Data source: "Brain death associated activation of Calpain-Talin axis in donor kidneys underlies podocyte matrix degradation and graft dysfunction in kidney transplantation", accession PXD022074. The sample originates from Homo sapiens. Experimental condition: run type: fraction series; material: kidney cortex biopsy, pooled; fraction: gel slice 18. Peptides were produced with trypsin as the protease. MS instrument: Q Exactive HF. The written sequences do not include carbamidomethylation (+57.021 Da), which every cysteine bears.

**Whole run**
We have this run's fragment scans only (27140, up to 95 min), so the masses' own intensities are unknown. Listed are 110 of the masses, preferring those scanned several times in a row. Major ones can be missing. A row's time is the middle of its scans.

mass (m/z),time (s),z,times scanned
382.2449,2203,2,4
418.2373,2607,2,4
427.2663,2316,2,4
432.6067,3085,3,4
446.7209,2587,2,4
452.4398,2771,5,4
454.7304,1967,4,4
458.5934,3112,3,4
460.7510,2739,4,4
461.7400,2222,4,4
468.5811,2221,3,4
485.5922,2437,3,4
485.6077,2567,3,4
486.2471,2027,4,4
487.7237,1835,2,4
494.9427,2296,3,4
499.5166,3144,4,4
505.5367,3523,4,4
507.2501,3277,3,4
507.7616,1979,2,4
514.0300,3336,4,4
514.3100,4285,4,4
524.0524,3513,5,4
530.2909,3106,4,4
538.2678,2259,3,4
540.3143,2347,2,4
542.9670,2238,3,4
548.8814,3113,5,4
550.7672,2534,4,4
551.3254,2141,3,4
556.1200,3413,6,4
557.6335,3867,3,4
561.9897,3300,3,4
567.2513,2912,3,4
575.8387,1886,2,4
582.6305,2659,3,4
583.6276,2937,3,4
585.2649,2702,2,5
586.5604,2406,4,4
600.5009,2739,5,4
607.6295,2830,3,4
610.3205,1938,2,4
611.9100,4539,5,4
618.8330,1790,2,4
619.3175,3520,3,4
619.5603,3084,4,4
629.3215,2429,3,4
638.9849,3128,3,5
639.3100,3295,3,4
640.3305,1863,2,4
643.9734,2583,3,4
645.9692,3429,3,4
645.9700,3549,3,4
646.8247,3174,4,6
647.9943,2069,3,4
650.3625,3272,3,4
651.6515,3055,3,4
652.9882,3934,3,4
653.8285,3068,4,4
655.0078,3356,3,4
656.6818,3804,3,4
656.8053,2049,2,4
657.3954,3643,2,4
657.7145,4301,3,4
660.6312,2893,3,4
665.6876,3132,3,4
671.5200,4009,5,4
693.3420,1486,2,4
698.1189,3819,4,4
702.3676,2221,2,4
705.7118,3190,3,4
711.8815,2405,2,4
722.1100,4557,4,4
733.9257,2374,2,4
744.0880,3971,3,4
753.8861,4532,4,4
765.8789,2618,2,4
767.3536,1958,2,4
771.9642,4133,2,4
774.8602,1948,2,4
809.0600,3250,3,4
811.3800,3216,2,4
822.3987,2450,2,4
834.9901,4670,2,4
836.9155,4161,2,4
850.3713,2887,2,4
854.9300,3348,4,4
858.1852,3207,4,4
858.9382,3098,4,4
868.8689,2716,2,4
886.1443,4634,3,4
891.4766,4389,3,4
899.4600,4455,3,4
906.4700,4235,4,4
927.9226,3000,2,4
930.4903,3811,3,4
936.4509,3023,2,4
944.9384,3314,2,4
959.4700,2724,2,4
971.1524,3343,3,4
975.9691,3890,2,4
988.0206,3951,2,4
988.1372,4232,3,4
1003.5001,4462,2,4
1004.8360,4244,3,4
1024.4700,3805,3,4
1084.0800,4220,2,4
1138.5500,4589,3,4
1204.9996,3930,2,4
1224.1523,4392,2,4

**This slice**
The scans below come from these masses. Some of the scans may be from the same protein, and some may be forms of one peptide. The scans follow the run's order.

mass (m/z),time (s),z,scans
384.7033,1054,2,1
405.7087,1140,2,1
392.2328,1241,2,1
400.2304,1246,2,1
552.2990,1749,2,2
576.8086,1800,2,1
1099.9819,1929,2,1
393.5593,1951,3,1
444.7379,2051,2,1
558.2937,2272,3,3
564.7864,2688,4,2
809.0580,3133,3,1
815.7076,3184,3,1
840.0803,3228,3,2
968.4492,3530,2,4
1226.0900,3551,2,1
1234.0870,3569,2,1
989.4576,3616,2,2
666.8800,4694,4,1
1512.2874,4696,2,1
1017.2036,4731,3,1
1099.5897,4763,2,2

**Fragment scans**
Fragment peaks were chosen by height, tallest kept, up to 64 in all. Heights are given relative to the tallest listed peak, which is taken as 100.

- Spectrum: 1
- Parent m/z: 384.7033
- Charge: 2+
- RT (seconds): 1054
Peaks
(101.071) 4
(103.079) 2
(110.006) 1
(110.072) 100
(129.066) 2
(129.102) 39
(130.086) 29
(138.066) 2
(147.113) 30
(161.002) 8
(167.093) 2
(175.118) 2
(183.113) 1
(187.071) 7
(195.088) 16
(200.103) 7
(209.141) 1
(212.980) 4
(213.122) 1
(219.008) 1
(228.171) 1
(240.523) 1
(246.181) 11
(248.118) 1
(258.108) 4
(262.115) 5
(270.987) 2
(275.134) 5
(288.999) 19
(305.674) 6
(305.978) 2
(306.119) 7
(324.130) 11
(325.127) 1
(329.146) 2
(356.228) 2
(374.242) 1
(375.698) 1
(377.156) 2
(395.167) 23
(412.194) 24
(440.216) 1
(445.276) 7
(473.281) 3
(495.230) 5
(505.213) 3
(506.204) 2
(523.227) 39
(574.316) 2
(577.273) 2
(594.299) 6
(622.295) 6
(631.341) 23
Peptide candidates:
1. HGEAQVK | 0.99
Protein: Phosphoglycerate mutase 1 (PGAM1, P18669) (or a close relative)
Matched peaks:
ion	m/z
Imm-Q	101.071
Imm-H	110.072
y(1)-H2O	129.102
y(1)-NH3	130.086
y(1)	147.113
a(2)	167.093
GE internal	187.071
b(2)	195.088
AQ internal	200.103
y(2)-H2O	228.171
y(2)	246.181
GEA internal	258.108
b(5)(2+)	262.115
b(3)-H2O	306.119
b(3)	324.130
EAQ internal	329.146
y(3)-H2O	356.228
y(3)	374.242
precursor-H2O(2+)	375.698
b(4)-H2O	377.156
b(4)	395.167
y(4)	445.276
a(5)	495.230
b(5)-H2O	505.213
b(5)-NH3	506.204
b(5)	523.227
y(5)	574.316
a(6)	594.299
b(6)	622.295
y(6)	631.341

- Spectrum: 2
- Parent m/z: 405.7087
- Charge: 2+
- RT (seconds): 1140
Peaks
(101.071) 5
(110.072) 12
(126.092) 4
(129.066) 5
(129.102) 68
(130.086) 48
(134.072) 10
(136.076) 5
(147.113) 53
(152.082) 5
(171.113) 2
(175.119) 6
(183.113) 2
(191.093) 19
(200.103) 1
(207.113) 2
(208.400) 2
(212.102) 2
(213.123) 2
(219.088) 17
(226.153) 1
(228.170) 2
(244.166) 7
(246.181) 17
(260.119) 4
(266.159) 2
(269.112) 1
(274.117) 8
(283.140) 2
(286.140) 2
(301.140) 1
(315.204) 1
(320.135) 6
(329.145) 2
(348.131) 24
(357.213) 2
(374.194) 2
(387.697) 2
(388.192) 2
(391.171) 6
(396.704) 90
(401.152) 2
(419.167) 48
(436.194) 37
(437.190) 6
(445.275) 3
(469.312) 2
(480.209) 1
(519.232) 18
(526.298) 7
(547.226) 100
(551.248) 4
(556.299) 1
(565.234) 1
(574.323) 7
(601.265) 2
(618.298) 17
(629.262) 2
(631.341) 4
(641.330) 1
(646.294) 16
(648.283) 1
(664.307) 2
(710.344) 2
Relative to scan 1, the neutral mass is about 42.01 Da heavier. The peaks in common include that scan's y(1), y(2), y(4), y(5) and y(6). Shifted by that mass: scan 1's b(5) to 565.234, b(6) to 664.307.
Peptide candidates:
1. (ac)-HGEAQVK | 0.90
Protein: Phosphoglycerate mutase 1 (PGAM1, P18669) (or a close relative)
Matched peaks:
ion	m/z
Imm-Q	101.071
Imm-H	110.072
y(1)-H2O	129.102
y(1)-NH3	130.086
y(1)	147.113
a(1)	152.082
AQ internal	200.103
b(2)-H2O	219.088
y(2)-H2O	228.170
y(2)	246.181
b(5)-H2O(2+)	274.117
EAQ internal	329.145
b(3)-H2O	348.131
y(3)-NH3	357.213
precursor-H2O(2+)	396.704
b(4)-H2O	419.167
y(4)	445.275
b(5)-H2O	547.226
b(5)	565.234
y(5)	574.323
y(6)	631.341
b(6)-H2O	646.294
b(6)	664.307

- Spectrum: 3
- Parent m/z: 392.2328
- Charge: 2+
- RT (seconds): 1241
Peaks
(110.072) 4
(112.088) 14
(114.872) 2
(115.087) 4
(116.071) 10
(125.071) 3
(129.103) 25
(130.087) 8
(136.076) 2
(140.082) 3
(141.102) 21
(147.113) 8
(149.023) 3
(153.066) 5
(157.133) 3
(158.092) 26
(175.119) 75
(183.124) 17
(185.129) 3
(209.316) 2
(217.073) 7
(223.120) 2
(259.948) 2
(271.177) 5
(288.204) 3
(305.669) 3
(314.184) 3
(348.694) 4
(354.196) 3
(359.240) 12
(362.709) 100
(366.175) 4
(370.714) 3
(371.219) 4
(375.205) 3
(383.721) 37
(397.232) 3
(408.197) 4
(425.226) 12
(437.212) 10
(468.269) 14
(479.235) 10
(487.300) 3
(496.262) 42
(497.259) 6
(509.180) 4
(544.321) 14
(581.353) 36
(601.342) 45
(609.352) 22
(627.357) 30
Peptide candidates:
1. (+26)-RGGQALR | 0.85
Protein: Phosphoglycerate mutase 1 (PGAM1, P18669) (or a close relative)
Matched peaks:
ion	m/z
Imm-R-NH3	112.088
AL-CO internal	157.133
y(1)-NH3	158.092
y(1)	175.119
b(1)	183.124
AL internal	185.129
b(2)-NH3	223.120
y(2)-NH3	271.177
y(2)	288.204
y(3)	359.240
precursor-NH3(2+)	383.721
a(4)	397.232
b(4)-NH3	408.197
b(4)	425.226
a(5)	468.269
b(5)-NH3	479.235
y(4)	487.300
b(5)	496.262
y(5)	544.321
a(6)	581.353
y(6)	601.342
b(6)	609.352

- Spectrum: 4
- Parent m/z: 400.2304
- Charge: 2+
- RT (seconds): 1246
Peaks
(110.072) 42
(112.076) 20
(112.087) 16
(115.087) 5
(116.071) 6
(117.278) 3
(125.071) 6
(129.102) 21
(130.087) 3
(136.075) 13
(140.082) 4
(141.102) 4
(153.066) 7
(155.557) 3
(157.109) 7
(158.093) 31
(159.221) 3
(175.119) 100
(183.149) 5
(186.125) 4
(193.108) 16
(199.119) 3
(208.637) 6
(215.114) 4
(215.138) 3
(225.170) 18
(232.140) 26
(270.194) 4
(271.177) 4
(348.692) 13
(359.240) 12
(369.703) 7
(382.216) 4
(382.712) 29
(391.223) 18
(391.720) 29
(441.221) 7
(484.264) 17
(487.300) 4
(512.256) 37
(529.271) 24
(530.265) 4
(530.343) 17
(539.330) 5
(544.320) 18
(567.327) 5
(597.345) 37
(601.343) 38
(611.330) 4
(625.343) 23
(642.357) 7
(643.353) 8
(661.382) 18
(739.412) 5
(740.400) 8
Compared with scan 3, the neutral mass is about 16.00 Da heavier. Recurring here: that scan's y(1), y(3), y(4), y(5) and y(6). Moved by the same mass: scan 3's b(1) to 199.119, b(4) to 441.221, b(5) to 512.256, b(6) to 625.343.
Peptide candidates:
1. (ac)-RGGQALR | 0.80
Protein: Phosphoglycerate mutase 1 (PGAM1, P18669) (or a close relative), if the peptide is right
Matched peaks:
ion	m/z
Imm-R-NH3	112.087
y(1)-H2O	157.109
y(1)-NH3	158.093
y(1)	175.119
b(1)	199.119
y(2)-H2O	270.194
y(2)-NH3	271.177
y(3)	359.240
precursor-H2O(2+)	391.223
precursor-NH3(2+)	391.720
b(4)	441.221
a(5)	484.264
y(4)	487.300
b(5)	512.256
y(5)	544.320
a(6)	597.345
y(6)	601.343
b(6)	625.343

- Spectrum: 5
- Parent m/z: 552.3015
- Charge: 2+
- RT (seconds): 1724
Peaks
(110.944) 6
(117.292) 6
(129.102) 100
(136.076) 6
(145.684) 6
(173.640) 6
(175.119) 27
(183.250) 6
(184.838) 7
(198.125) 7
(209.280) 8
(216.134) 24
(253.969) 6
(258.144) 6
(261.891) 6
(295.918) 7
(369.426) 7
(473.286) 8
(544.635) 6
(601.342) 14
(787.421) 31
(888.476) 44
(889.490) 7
Peptide candidates:
1. SKTWQANLR | 0.99
Protein: Eukaryotic translation initiation factor 4E (EIF4E, P06730)
Matched peaks:
ion	m/z
y(1)	175.119
b(2)-H2O	198.125
b(2)	216.134
y(4)	473.286
y(5)	601.342
y(6)	787.421
y(7)	888.476

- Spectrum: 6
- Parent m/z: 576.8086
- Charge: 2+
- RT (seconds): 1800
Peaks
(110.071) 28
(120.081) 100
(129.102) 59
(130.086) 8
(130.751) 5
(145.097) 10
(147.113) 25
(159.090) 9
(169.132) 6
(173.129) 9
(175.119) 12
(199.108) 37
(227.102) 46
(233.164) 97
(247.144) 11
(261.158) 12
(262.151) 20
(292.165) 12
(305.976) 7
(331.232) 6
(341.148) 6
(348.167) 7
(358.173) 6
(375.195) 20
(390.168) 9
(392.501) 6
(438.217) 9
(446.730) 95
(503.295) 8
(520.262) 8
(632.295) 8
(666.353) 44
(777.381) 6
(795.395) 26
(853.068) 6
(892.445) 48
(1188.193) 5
Peptide candidates:
1. LFPEYKNNK | 0.99
Protein: Lysosomal protective protein (CTSA, P10619)
Matched peaks:
ion	m/z
Imm-F	120.081
y(1)-H2O	129.102
y(1)-NH3	130.086
y(1)	147.113
PE-CO internal	199.108
PE internal	227.102
a(2)	233.164
b(2)	261.158
YK internal	292.165
y(3)-NH3	358.173
y(3)	375.195
b(7)-NH3(2+)	438.217
b(7)(2+)	446.730
y(4)	503.295
y(8)(2+)	520.262
b(5)-H2O	632.295
y(5)	666.353
y(6)-H2O	777.381
y(6)	795.395
b(7)	892.445

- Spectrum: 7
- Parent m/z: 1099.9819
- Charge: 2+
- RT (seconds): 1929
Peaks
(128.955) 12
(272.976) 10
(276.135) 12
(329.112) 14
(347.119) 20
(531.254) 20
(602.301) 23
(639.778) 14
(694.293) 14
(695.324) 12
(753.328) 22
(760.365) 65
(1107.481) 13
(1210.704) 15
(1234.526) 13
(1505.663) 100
Peptide candidates:
1. AYSGSDLPSSSSGGAN(deam)GTAGGGGGAR | 0.60
Protein: E3 ubiquitin-protein ligase ZNRF2 (ZNRF2, Q8NHG8), if the peptide is right
Matched peaks:
ion	m/z
SGSD internal	347.119
y(7)	531.254
y(8)	602.301
b(7)	694.293
y(19)(2+)	753.328
y(10)	760.365
y(16)	1234.526
y(19)	1505.663

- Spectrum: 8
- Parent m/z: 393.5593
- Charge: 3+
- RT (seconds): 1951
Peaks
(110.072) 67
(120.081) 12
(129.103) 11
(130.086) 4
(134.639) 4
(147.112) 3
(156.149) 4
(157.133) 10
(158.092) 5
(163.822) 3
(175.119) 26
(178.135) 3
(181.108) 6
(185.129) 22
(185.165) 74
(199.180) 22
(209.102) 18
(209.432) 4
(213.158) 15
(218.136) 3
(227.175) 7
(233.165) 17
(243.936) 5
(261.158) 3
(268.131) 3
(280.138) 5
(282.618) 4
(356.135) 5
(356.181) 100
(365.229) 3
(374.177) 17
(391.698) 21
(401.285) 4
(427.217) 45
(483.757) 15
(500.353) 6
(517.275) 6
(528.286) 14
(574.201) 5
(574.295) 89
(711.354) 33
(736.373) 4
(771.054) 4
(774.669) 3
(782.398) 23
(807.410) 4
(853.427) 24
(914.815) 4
Peptide candidates:
1. VLIAAHGNS(fo)LR | 0.85
Protein: Phosphoglycerate mutase 1 (PGAM1, P18669) (or a close relative)
Matched peaks:
ion	m/z
Imm-H	110.072
IA-CO internal	157.133
y(1)-NH3	158.092
y(1)	175.119
AH-CO internal	181.108
IA internal	185.129
a(2)	185.165
LI-CO internal	199.180
AH internal	209.102
b(2)	213.158
LI internal	227.175
y(6)(2+)	356.181
y(7)(2+)	391.698
y(8)(2+)	427.217
y(9)(2+)	483.757
y(4)	517.275
y(5)	574.295
y(6)	711.354
y(7)	782.398
y(8)	853.427

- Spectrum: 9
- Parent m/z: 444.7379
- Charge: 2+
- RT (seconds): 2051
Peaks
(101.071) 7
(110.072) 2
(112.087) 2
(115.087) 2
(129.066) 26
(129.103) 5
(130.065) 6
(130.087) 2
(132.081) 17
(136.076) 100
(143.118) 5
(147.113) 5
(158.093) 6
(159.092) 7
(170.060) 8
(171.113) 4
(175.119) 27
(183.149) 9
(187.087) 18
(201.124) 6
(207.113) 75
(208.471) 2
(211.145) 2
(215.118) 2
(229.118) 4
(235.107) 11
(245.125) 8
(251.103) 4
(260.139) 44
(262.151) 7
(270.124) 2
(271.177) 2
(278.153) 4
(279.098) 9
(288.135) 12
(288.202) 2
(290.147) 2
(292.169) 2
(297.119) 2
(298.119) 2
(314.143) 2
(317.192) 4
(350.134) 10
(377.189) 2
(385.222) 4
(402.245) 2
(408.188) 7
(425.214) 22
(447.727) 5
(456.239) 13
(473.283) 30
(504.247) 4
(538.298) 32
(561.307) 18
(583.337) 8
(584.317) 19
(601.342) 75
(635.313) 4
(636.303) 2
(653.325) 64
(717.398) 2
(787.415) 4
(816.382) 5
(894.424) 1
Compared with scan 5, the neutral mass is about 215.13 Da lighter. The peaks in common include that scan's y(1), y(4), y(5) and y(6).
Peptide candidates:
1. TWQANLR | 0.99
Protein: Eukaryotic translation initiation factor 4E (EIF4E, P06730)
Matched peaks:
ion	m/z
Imm-Q	101.071
Imm-R-NH3	112.087
y(1)-NH3	158.093
Imm-W	159.092
y(1)	175.119
a(2)	260.139
b(2)-H2O	270.124
y(2)-NH3	271.177
b(2)	288.135
y(2)	288.202
QAN internal	314.143
y(3)-NH3	385.222
y(3)	402.245
y(4)	473.283
y(5)-NH3	584.317
y(5)	601.342
y(6)	787.415

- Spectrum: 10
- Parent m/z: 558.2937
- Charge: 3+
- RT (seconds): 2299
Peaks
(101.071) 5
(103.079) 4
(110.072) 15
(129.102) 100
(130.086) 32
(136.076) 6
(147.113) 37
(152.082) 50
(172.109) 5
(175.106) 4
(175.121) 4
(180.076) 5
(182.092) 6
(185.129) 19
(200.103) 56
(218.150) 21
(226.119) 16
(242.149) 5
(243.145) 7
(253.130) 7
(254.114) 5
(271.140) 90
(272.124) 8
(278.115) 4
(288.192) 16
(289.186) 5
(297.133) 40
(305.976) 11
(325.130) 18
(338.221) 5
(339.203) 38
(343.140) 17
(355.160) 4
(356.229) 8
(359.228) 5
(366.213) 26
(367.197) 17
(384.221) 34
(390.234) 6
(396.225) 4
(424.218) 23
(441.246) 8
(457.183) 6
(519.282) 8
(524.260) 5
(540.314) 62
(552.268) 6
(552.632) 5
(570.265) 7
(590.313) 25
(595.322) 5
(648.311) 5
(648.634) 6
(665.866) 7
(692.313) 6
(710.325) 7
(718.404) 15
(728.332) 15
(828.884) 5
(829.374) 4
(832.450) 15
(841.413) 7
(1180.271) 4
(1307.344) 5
Peptide candidates:
1. (ac)-HYGGLTGLNKAETAAK | 0.85
Protein: Phosphoglycerate mutase 1 (PGAM1, P18669) (or a close relative)
Matched peaks:
ion	m/z
Imm-H	110.072
y(1)-H2O	129.102
y(1)-NH3	130.086
Imm-Y	136.076
y(1)	147.113
a(1)	152.082
b(1)	180.076
y(2)	218.150
YGG internal	278.115
y(3)	289.186
b(2)-H2O	325.130
b(2)	343.140
LNK internal	356.229
y(4)	390.234
b(4)	457.183
y(5)	519.282
b(5)	570.265
y(6)	590.313
y(14)(2+)	665.866
b(7)-H2O	710.325
y(7)	718.404
b(7)	728.332
y(8)	832.450
b(8)	841.413

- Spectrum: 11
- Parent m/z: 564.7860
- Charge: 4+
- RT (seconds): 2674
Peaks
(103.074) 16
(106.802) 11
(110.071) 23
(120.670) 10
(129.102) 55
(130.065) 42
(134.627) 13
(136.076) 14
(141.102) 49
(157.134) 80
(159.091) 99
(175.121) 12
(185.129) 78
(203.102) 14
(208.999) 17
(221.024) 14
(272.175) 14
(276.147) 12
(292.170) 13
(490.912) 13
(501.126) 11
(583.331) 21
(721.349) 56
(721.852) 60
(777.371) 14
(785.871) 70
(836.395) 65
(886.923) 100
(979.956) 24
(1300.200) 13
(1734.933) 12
Peptide candidates:
1. IAIWTTECENREAVTHIGR | 0.90
Protein: Eukaryotic translation initiation factor 4E (EIF4E, P06730)
Matched peaks:
ion	m/z
Imm-H	110.071
a(2)	157.134
Imm-W	159.091
y(1)	175.121
b(2)	185.129
TT internal	203.102
y(5)(2+)	292.170
y(5)	583.331
y(12)(2+)	721.349
y(12)(2+) 13C	721.852
y(13)-NH3(2+)	777.371
y(13)(2+)	785.871
y(14)(2+)	836.395
y(15)(2+)	886.923
y(16)(2+)	979.956

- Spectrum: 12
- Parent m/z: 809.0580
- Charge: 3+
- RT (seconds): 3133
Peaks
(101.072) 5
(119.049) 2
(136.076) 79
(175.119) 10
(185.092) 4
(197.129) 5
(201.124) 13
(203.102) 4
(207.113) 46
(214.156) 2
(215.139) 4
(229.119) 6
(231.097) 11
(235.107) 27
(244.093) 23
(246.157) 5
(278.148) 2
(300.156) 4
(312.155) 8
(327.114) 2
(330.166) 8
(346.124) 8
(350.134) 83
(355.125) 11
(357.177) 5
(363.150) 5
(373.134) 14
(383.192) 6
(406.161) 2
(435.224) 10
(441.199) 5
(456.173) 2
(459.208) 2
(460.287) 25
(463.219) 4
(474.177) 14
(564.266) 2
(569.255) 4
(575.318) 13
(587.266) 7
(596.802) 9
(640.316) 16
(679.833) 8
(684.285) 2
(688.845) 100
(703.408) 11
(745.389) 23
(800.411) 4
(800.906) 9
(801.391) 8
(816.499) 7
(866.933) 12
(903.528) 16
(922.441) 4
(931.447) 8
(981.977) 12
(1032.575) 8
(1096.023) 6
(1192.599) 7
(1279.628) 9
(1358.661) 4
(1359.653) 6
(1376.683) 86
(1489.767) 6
Peptide candidates:
1. YADLTEDQLPSCESLKDTIAR | 0.99
Protein: Phosphoglycerate mutase 1 (PGAM1, P18669)
Matched peaks:
ion	m/z
Imm-Q	101.072
Imm-Y	136.076
y(1)	175.119
PS internal	185.092
LT-H2O internal	197.129
SL internal	201.124
TE-CO internal	203.102
a(2)	207.113
LT internal	215.139
DL internal	229.119
TE internal	231.097
b(2)	235.107
DQ internal	244.093
y(2)	246.157
ADL internal	300.156
DLT-H2O internal	312.155
DLT internal	330.166
TED internal	346.124
b(3)	350.134
EDQ-H2O internal	355.125
DQL internal	357.177
EDQ internal	373.134
a(4)	435.224
DLTE internal	459.208
y(4)	460.287
b(4)	463.219
b(5)	564.266
y(5)	575.318
y(10)(2+)	596.802
y(11)(2+)	640.316
y(12)-H2O(2+)	679.833
y(12)(2+)	688.845
y(6)	703.408
y(13)(2+)	745.389
y(14)-H2O(2+)	800.411
y(14)-NH3(2+)	800.906
y(7)	816.499
y(15)(2+)	866.933
y(8)	903.528
y(16)-H2O(2+)	922.441
y(16)(2+)	931.447
y(17)(2+)	981.977
y(9)	1032.575
y(19)(2+)	1096.023
y(10)	1192.599
y(11)	1279.628
y(12)-H2O	1358.661
y(12)-NH3	1359.653
y(12)	1376.683
y(13)	1489.767

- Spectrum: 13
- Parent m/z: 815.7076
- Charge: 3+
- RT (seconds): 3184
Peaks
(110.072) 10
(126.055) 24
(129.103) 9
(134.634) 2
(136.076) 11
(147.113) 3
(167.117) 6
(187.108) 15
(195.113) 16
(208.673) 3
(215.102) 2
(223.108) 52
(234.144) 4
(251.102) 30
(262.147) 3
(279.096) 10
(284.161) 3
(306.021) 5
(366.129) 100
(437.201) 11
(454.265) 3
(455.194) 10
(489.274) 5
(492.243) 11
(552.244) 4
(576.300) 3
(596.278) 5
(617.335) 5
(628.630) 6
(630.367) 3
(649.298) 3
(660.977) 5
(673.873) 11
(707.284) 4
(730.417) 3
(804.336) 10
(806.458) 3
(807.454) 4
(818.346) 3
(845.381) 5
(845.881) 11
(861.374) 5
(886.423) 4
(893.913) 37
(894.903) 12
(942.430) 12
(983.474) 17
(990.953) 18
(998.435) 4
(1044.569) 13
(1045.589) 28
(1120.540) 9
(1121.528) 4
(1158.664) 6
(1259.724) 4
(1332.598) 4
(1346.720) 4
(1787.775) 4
Peptide candidates:
1. SYDVPPPPMEPDHPFYS(fo)NISK | 0.60
2. SYDVPPPPMEPDHPFYSNIS(fo)K | 0.15
Protein: Phosphoglycerate mutase 1 (PGAM1, P18669) (or a close relative), if the peptide is right
Matched peaks (top candidate):
ion	m/z
Imm-H	110.072
y(1)-H2O	129.103
Imm-Y	136.076
y(1)	147.113
PP-CO internal	167.117
DV-CO internal	187.108
PP internal	195.113
DV internal	215.102
a(2)	223.108
y(2)	234.144
b(2)	251.102
YD internal	279.096
b(3)	366.129
PPME internal	455.194
y(8)(2+)	492.243
PPPME internal	552.244
y(5)	576.300
PPPPME internal	649.298
PMEPDH internal	707.284
y(14)(2+)	845.381
y(7)	886.423
y(15)(2+)	893.913
y(16)(2+)	942.430
y(8)	983.474
y(17)(2+)	990.953
y(9)	1120.540
y(11)	1332.598

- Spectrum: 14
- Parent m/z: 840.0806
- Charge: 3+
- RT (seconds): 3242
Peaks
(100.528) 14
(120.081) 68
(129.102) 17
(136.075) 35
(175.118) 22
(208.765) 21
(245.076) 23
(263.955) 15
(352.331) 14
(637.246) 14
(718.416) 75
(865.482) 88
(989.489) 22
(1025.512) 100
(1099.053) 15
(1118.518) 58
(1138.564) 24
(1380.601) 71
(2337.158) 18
Peptide candidates:
1. GGQALRDAGYEFDICFTSVQKR | 0.90
Protein: Phosphoglycerate mutase 1 (PGAM1, P18669)
Matched peaks:
ion	m/z
Imm-F	120.081
Imm-Y	136.075
y(1)	175.118
y(6)	718.416
y(7)	865.482
b(10)	989.489
y(8)	1025.512
b(11)	1118.518
y(19)(2+)	1138.564
b(13)	1380.601

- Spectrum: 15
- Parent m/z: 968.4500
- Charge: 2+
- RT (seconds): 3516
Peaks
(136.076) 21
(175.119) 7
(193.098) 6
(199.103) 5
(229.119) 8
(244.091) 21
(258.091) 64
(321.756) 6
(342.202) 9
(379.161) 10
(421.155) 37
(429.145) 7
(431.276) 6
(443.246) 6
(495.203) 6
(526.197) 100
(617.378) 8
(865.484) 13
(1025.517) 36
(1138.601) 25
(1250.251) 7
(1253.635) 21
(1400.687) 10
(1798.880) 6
Against scan 14, this peptide measures about 582.33 Da lighter. Recurring here: scan 14's y(1), y(7) and y(8).
Peptide candidates:
1. DAGYEFDICFTSVQKR | 0.99
Protein: Phosphoglycerate mutase 1 (PGAM1, P18669)
Matched peaks:
ion	m/z
Imm-Y	136.076
y(1)	175.119
b(3)	244.091
y(3)	431.276
y(5)	617.378
y(7)	865.484
y(8)	1025.517
y(9)	1138.601
y(10)	1253.635
y(11)	1400.687

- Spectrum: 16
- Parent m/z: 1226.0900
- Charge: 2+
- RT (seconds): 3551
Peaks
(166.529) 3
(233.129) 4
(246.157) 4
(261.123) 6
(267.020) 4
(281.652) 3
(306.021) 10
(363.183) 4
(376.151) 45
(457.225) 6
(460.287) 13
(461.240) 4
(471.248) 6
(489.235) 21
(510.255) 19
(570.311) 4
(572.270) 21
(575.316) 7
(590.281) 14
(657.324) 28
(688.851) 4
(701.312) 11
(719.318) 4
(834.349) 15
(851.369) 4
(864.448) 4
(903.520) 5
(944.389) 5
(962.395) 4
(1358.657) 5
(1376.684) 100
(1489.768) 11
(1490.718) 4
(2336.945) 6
Compared with scan 12, this peptide measures about 26.01 Da heavier. Shared peaks include that scan's y(2), y(4), y(5), y(8), y(12), y(12)(2+) and y(13). Shifted by that mass: that scan's b(2) to 261.123, b(3) to 376.151, b(4) to 489.235, b(5) to 590.281.
Peptide candidates:
1. (+26)-YADLTEDQLPSCESLKDTIAR | 0.90
Protein: Phosphoglycerate mutase 1 (PGAM1, P18669)
Matched peaks:
ion	m/z
a(2)	233.129
y(2)	246.157
b(2)	261.123
b(3)	376.151
y(4)	460.287
a(4)	461.240
b(4)	489.235
b(5)-H2O	572.270
y(5)	575.316
b(5)	590.281
y(12)(2+)	688.851
b(6)-H2O	701.312
b(6)	719.318
b(7)	834.349
y(8)	903.520
b(8)-H2O	944.389
b(8)	962.395
y(12)-H2O	1358.657
y(12)	1376.684
y(13)	1489.768

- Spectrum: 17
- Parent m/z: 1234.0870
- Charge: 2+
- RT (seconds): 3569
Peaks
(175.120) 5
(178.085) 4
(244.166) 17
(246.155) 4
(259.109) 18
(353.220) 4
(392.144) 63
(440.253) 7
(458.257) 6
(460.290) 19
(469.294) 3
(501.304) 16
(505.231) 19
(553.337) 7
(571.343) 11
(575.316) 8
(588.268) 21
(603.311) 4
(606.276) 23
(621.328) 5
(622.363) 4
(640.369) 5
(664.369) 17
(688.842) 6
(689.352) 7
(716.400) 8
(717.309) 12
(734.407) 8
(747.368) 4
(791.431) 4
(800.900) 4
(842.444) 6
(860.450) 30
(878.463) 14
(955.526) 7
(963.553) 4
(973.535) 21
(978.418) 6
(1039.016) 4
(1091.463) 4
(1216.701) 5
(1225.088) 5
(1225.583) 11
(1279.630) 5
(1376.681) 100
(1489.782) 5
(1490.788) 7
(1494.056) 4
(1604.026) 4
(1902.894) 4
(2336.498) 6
Against scan 12, this peptide measures about 42.01 Da heavier. Recurring here: that scan's y(1), y(2), y(4), y(5), y(11), y(12), y(12)(2+) and y(13). Shifted by that mass: scan 12's b(3) to 392.144, b(4) to 505.231, b(5) to 606.276.
Peptide candidates:
1. (ac)-YADLTEDQLPSCESLKDTIAR | 0.90
Protein: Phosphoglycerate mutase 1 (PGAM1, P18669)
Matched peaks:
ion	m/z
y(1)	175.120
a(1)	178.085
y(2)	246.155
b(2)-H2O	259.109
b(3)	392.144
y(4)	460.290
b(4)	505.231
y(5)	575.316
b(5)-H2O	588.268
b(5)	606.276
y(12)(2+)	688.842
b(6)-H2O	717.309
y(14)-NH3(2+)	800.900
b(8)	978.418
precursor-H2O(2+)	1225.088
precursor-NH3(2+)	1225.583
y(11)	1279.630
y(12)	1376.681
y(13)	1489.782
y(13) 13C	1490.788

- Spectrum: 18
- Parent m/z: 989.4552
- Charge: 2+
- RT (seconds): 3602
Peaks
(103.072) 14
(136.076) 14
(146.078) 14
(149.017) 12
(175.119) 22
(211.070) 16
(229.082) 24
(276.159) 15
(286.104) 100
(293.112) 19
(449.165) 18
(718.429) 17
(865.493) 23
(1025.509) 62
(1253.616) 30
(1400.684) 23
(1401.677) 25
Compared with scan 15, this peptide measures about 42.01 Da heavier. Recurring here: that scan's y(1), y(7), y(8), y(10) and y(11). Moved by the same mass: scan 15's b(3) to 286.104.
Peptide candidates:
1. (ac)-DAGYEFDICFTSVQKR | 0.90
Protein: Phosphoglycerate mutase 1 (PGAM1, P18669)
Matched peaks:
ion	m/z
Imm-Y	136.076
y(1)	175.119
b(2)-H2O	211.070
b(2)	229.082
b(3)	286.104
YE internal	293.112
b(4)	449.165
y(6)	718.429
y(7)	865.493
y(8)	1025.509
y(10)	1253.616
y(11)	1400.684
y(11) 13C	1401.677

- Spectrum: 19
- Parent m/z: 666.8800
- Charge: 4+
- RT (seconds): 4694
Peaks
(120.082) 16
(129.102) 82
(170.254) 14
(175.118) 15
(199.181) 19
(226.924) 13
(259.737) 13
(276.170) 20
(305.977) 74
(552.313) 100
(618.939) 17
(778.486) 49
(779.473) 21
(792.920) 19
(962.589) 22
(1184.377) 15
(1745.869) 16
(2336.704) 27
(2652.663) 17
Peptide candidates:
1. KVPALKDGDFTLTESVAILLYLTR via the M+1 peak | 0.60
Protein: Glutathione S-transferase theta-1 (GSTT1, P30711), if the peptide is right
Matched peaks:
ion	m/z
Imm-F	120.082
y(1)	175.118
y(2)	276.170
y(4)	552.313
y(6)	778.486
b(15)-H2O(2+)	792.920
y(8)	962.589

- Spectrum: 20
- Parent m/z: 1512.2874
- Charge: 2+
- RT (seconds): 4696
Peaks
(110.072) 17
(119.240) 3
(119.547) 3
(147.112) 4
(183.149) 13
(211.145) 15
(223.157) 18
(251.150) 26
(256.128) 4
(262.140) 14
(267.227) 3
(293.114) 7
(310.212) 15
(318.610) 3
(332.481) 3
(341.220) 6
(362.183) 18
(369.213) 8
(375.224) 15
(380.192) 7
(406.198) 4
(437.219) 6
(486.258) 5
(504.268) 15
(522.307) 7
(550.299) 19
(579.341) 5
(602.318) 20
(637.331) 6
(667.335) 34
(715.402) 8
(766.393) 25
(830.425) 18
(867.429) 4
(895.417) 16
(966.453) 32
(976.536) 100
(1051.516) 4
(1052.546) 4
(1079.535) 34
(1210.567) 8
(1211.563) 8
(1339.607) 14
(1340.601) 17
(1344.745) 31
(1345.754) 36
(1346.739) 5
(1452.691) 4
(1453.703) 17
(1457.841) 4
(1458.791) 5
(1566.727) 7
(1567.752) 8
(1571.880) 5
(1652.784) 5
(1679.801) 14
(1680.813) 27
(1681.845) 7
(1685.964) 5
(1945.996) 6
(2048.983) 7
Peptide candidates:
1. HLEGLSEEAIMELNLPTGIPIVYELDK | 0.99
Protein: Phosphoglycerate mutase 1 (PGAM1, P18669)
Matched peaks:
ion	m/z
Imm-H	110.072
y(1)	147.112
LP-CO internal	183.149
LP internal	211.145
a(2)	223.157
b(2)	251.150
PTG internal	256.128
y(2)	262.140
YE internal	293.114
PIV internal	310.212
LNL internal	341.220
b(3)-H2O	362.183
LPTG internal	369.213
y(3)	375.224
b(3)	380.192
YEL internal	406.198
b(4)	437.219
y(4)-H2O	486.258
y(4)	504.268
a(5)	522.307
b(5)	550.299
PIVYE internal	602.318
b(6)	637.331
y(5)	667.335
PIVYEL internal	715.402
y(6)	766.393
b(8)	895.417
b(9)	966.453
y(8)	976.536
b(10)	1079.535
b(11)	1210.567
b(11) 13C	1211.563
b(12)	1339.607
b(12) 13C	1340.601
y(12)	1344.745
y(12) 13C	1345.754
b(13)	1452.691
y(13)	1457.841
b(14)	1566.727
y(14)	1571.880
b(15)	1679.801
b(15) 13C	1680.813

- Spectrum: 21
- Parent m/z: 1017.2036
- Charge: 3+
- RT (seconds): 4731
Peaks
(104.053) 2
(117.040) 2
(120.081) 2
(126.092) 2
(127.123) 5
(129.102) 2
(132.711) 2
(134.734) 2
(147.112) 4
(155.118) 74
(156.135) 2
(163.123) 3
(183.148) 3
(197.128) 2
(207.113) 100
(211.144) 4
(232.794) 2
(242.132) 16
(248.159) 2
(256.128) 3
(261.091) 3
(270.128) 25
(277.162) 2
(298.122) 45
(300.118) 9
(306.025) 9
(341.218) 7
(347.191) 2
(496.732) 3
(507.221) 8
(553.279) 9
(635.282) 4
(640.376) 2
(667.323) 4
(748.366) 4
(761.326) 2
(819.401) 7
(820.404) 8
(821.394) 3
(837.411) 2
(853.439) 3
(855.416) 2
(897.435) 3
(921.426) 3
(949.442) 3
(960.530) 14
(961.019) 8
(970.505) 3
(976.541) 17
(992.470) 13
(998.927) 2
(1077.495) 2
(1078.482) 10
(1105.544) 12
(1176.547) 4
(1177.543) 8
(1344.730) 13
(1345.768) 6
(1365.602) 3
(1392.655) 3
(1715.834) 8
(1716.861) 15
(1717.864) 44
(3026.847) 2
Peptide candidates:
1. (+26)-HLEGLSEEAIMELNLPTGIPIVYELDK | 0.40
Protein: Phosphoglycerate mutase 1 (PGAM1, P18669), if the peptide is right
Matched peaks:
ion	m/z
Imm-M	104.053
y(1)-H2O	129.102
y(1)	147.112
b(2)	277.162
b(9)(2+)	496.732
b(10)(2+)	553.279
y(5)	667.323
b(15)(2+)	853.439
b(8)	921.426
y(8)	976.541
b(9)	992.470
b(10)	1105.544
y(12)	1344.730
b(12)	1365.602

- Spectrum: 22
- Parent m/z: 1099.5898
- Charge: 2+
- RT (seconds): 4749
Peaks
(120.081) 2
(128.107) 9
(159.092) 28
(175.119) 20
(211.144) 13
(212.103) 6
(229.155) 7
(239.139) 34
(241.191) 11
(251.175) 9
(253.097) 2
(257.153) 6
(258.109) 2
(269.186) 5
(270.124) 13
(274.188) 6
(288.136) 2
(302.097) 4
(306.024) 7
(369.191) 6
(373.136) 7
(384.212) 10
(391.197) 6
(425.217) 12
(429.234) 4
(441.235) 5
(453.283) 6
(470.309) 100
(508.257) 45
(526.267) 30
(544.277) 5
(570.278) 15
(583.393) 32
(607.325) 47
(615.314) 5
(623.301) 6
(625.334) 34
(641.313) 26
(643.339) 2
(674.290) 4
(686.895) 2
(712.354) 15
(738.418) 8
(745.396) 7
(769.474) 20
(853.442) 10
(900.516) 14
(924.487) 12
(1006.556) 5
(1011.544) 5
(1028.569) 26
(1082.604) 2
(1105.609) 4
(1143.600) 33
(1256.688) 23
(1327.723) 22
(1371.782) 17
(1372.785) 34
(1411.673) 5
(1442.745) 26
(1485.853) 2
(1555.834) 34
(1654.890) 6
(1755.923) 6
Peptide candidates:
1. (ac)-TLWTVLDAIDQMWLPVVR | 0.65
Protein: Phosphoglycerate mutase 1 (PGAM1, P18669) (or a close relative), if the peptide is right
Matched peaks:
ion	m/z
Imm-W	159.092
y(1)	175.119
LP internal	211.144
a(2)	229.155
b(2)-H2O	239.139
b(2)	257.153
WT-H2O internal	270.124
y(2)	274.188
WT internal	288.136
b(3)-H2O	425.217
TVLD internal	429.234
y(4)-NH3	453.283
y(4)	470.309
b(4)-H2O	526.267
b(4)	544.277
y(5)	583.393
b(5)-H2O	625.334
b(5)	643.339
b(6)-H2O	738.418
y(6)	769.474
b(7)-H2O	853.442
y(7)	900.516
b(8)-H2O	924.487
y(8)-NH3	1011.544
y(8)	1028.569
y(9)	1143.600
y(10)	1256.688
y(11)	1327.723
y(12)	1442.745
y(13)	1555.834
y(14)	1654.890

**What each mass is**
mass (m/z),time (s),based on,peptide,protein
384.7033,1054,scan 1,HGEAQVK,PGAM1 (or a close relative)
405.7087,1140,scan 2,(ac)-HGEAQVK,PGAM1 (or a close relative)
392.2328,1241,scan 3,(+26)-RGGQALR,PGAM1 (or a close relative)
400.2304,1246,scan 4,(ac)-RGGQALR (uncertain),"PGAM1 (or a close relative), if the peptide is right"
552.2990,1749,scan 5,SKTWQANLR,EIF4E
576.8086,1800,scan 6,LFPEYKNNK,CTSA
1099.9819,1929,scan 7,AYSGSDLPSSSSGGAN(deam)GTAGGGGGAR (uncertain),"ZNRF2, if the peptide is right"
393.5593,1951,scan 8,VLIAAHGNS(fo)LR,PGAM1 (or a close relative)
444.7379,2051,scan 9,TWQANLR,EIF4E
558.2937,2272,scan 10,(ac)-HYGGLTGLNKAETAAK,PGAM1 (or a close relative)
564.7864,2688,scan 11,IAIWTTECENREAVTHIGR,EIF4E
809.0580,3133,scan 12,YADLTEDQLPSCESLKDTIAR,PGAM1
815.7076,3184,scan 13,SYDVPPPPMEPDHPFYS(fo)NISK (uncertain),"PGAM1 (or a close relative), if the peptide is right"
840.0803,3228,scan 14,GGQALRDAGYEFDICFTSVQKR,PGAM1
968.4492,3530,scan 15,DAGYEFDICFTSVQKR,PGAM1
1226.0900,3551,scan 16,(+26)-YADLTEDQLPSCESLKDTIAR,PGAM1
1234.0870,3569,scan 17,(ac)-YADLTEDQLPSCESLKDTIAR,PGAM1
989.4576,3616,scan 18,(ac)-DAGYEFDICFTSVQKR,PGAM1
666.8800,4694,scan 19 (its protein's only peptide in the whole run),KVPALKDGDFTLTESVAILLYLTR via the M+1 peak (uncertain),"GSTT1, if the peptide is right (rests on one peptide)"
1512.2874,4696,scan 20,HLEGLSEEAIMELNLPTGIPIVYELDK,PGAM1
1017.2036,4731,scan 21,(+26)-HLEGLSEEAIMELNLPTGIPIVYELDK (only a guess),"PGAM1, if the peptide is right"
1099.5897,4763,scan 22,(ac)-TLWTVLDAIDQMWLPVVR (uncertain),"PGAM1 (or a close relative), if the peptide is right"

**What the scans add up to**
- Scans 1, 2, 3, 8, 10, 12, 14, 15, 16, 17, 18 and 20: 8 peptides of Phosphoglycerate mutase 1 (PGAM1, P18669). These scans cover residues 40-62, 91-113, 142-162, 181-191 and 196-222 of its 254 residues. 4 of the peptides could also come from a close relative. Scans 4, 13, 21 and 22 may belong here too.
- Scans 5, 9 and 11: 3 peptides of Eukaryotic translation initiation factor 4E (EIF4E, P06730). These scans cover residues 53-61 and 163-181 of its 217 residues.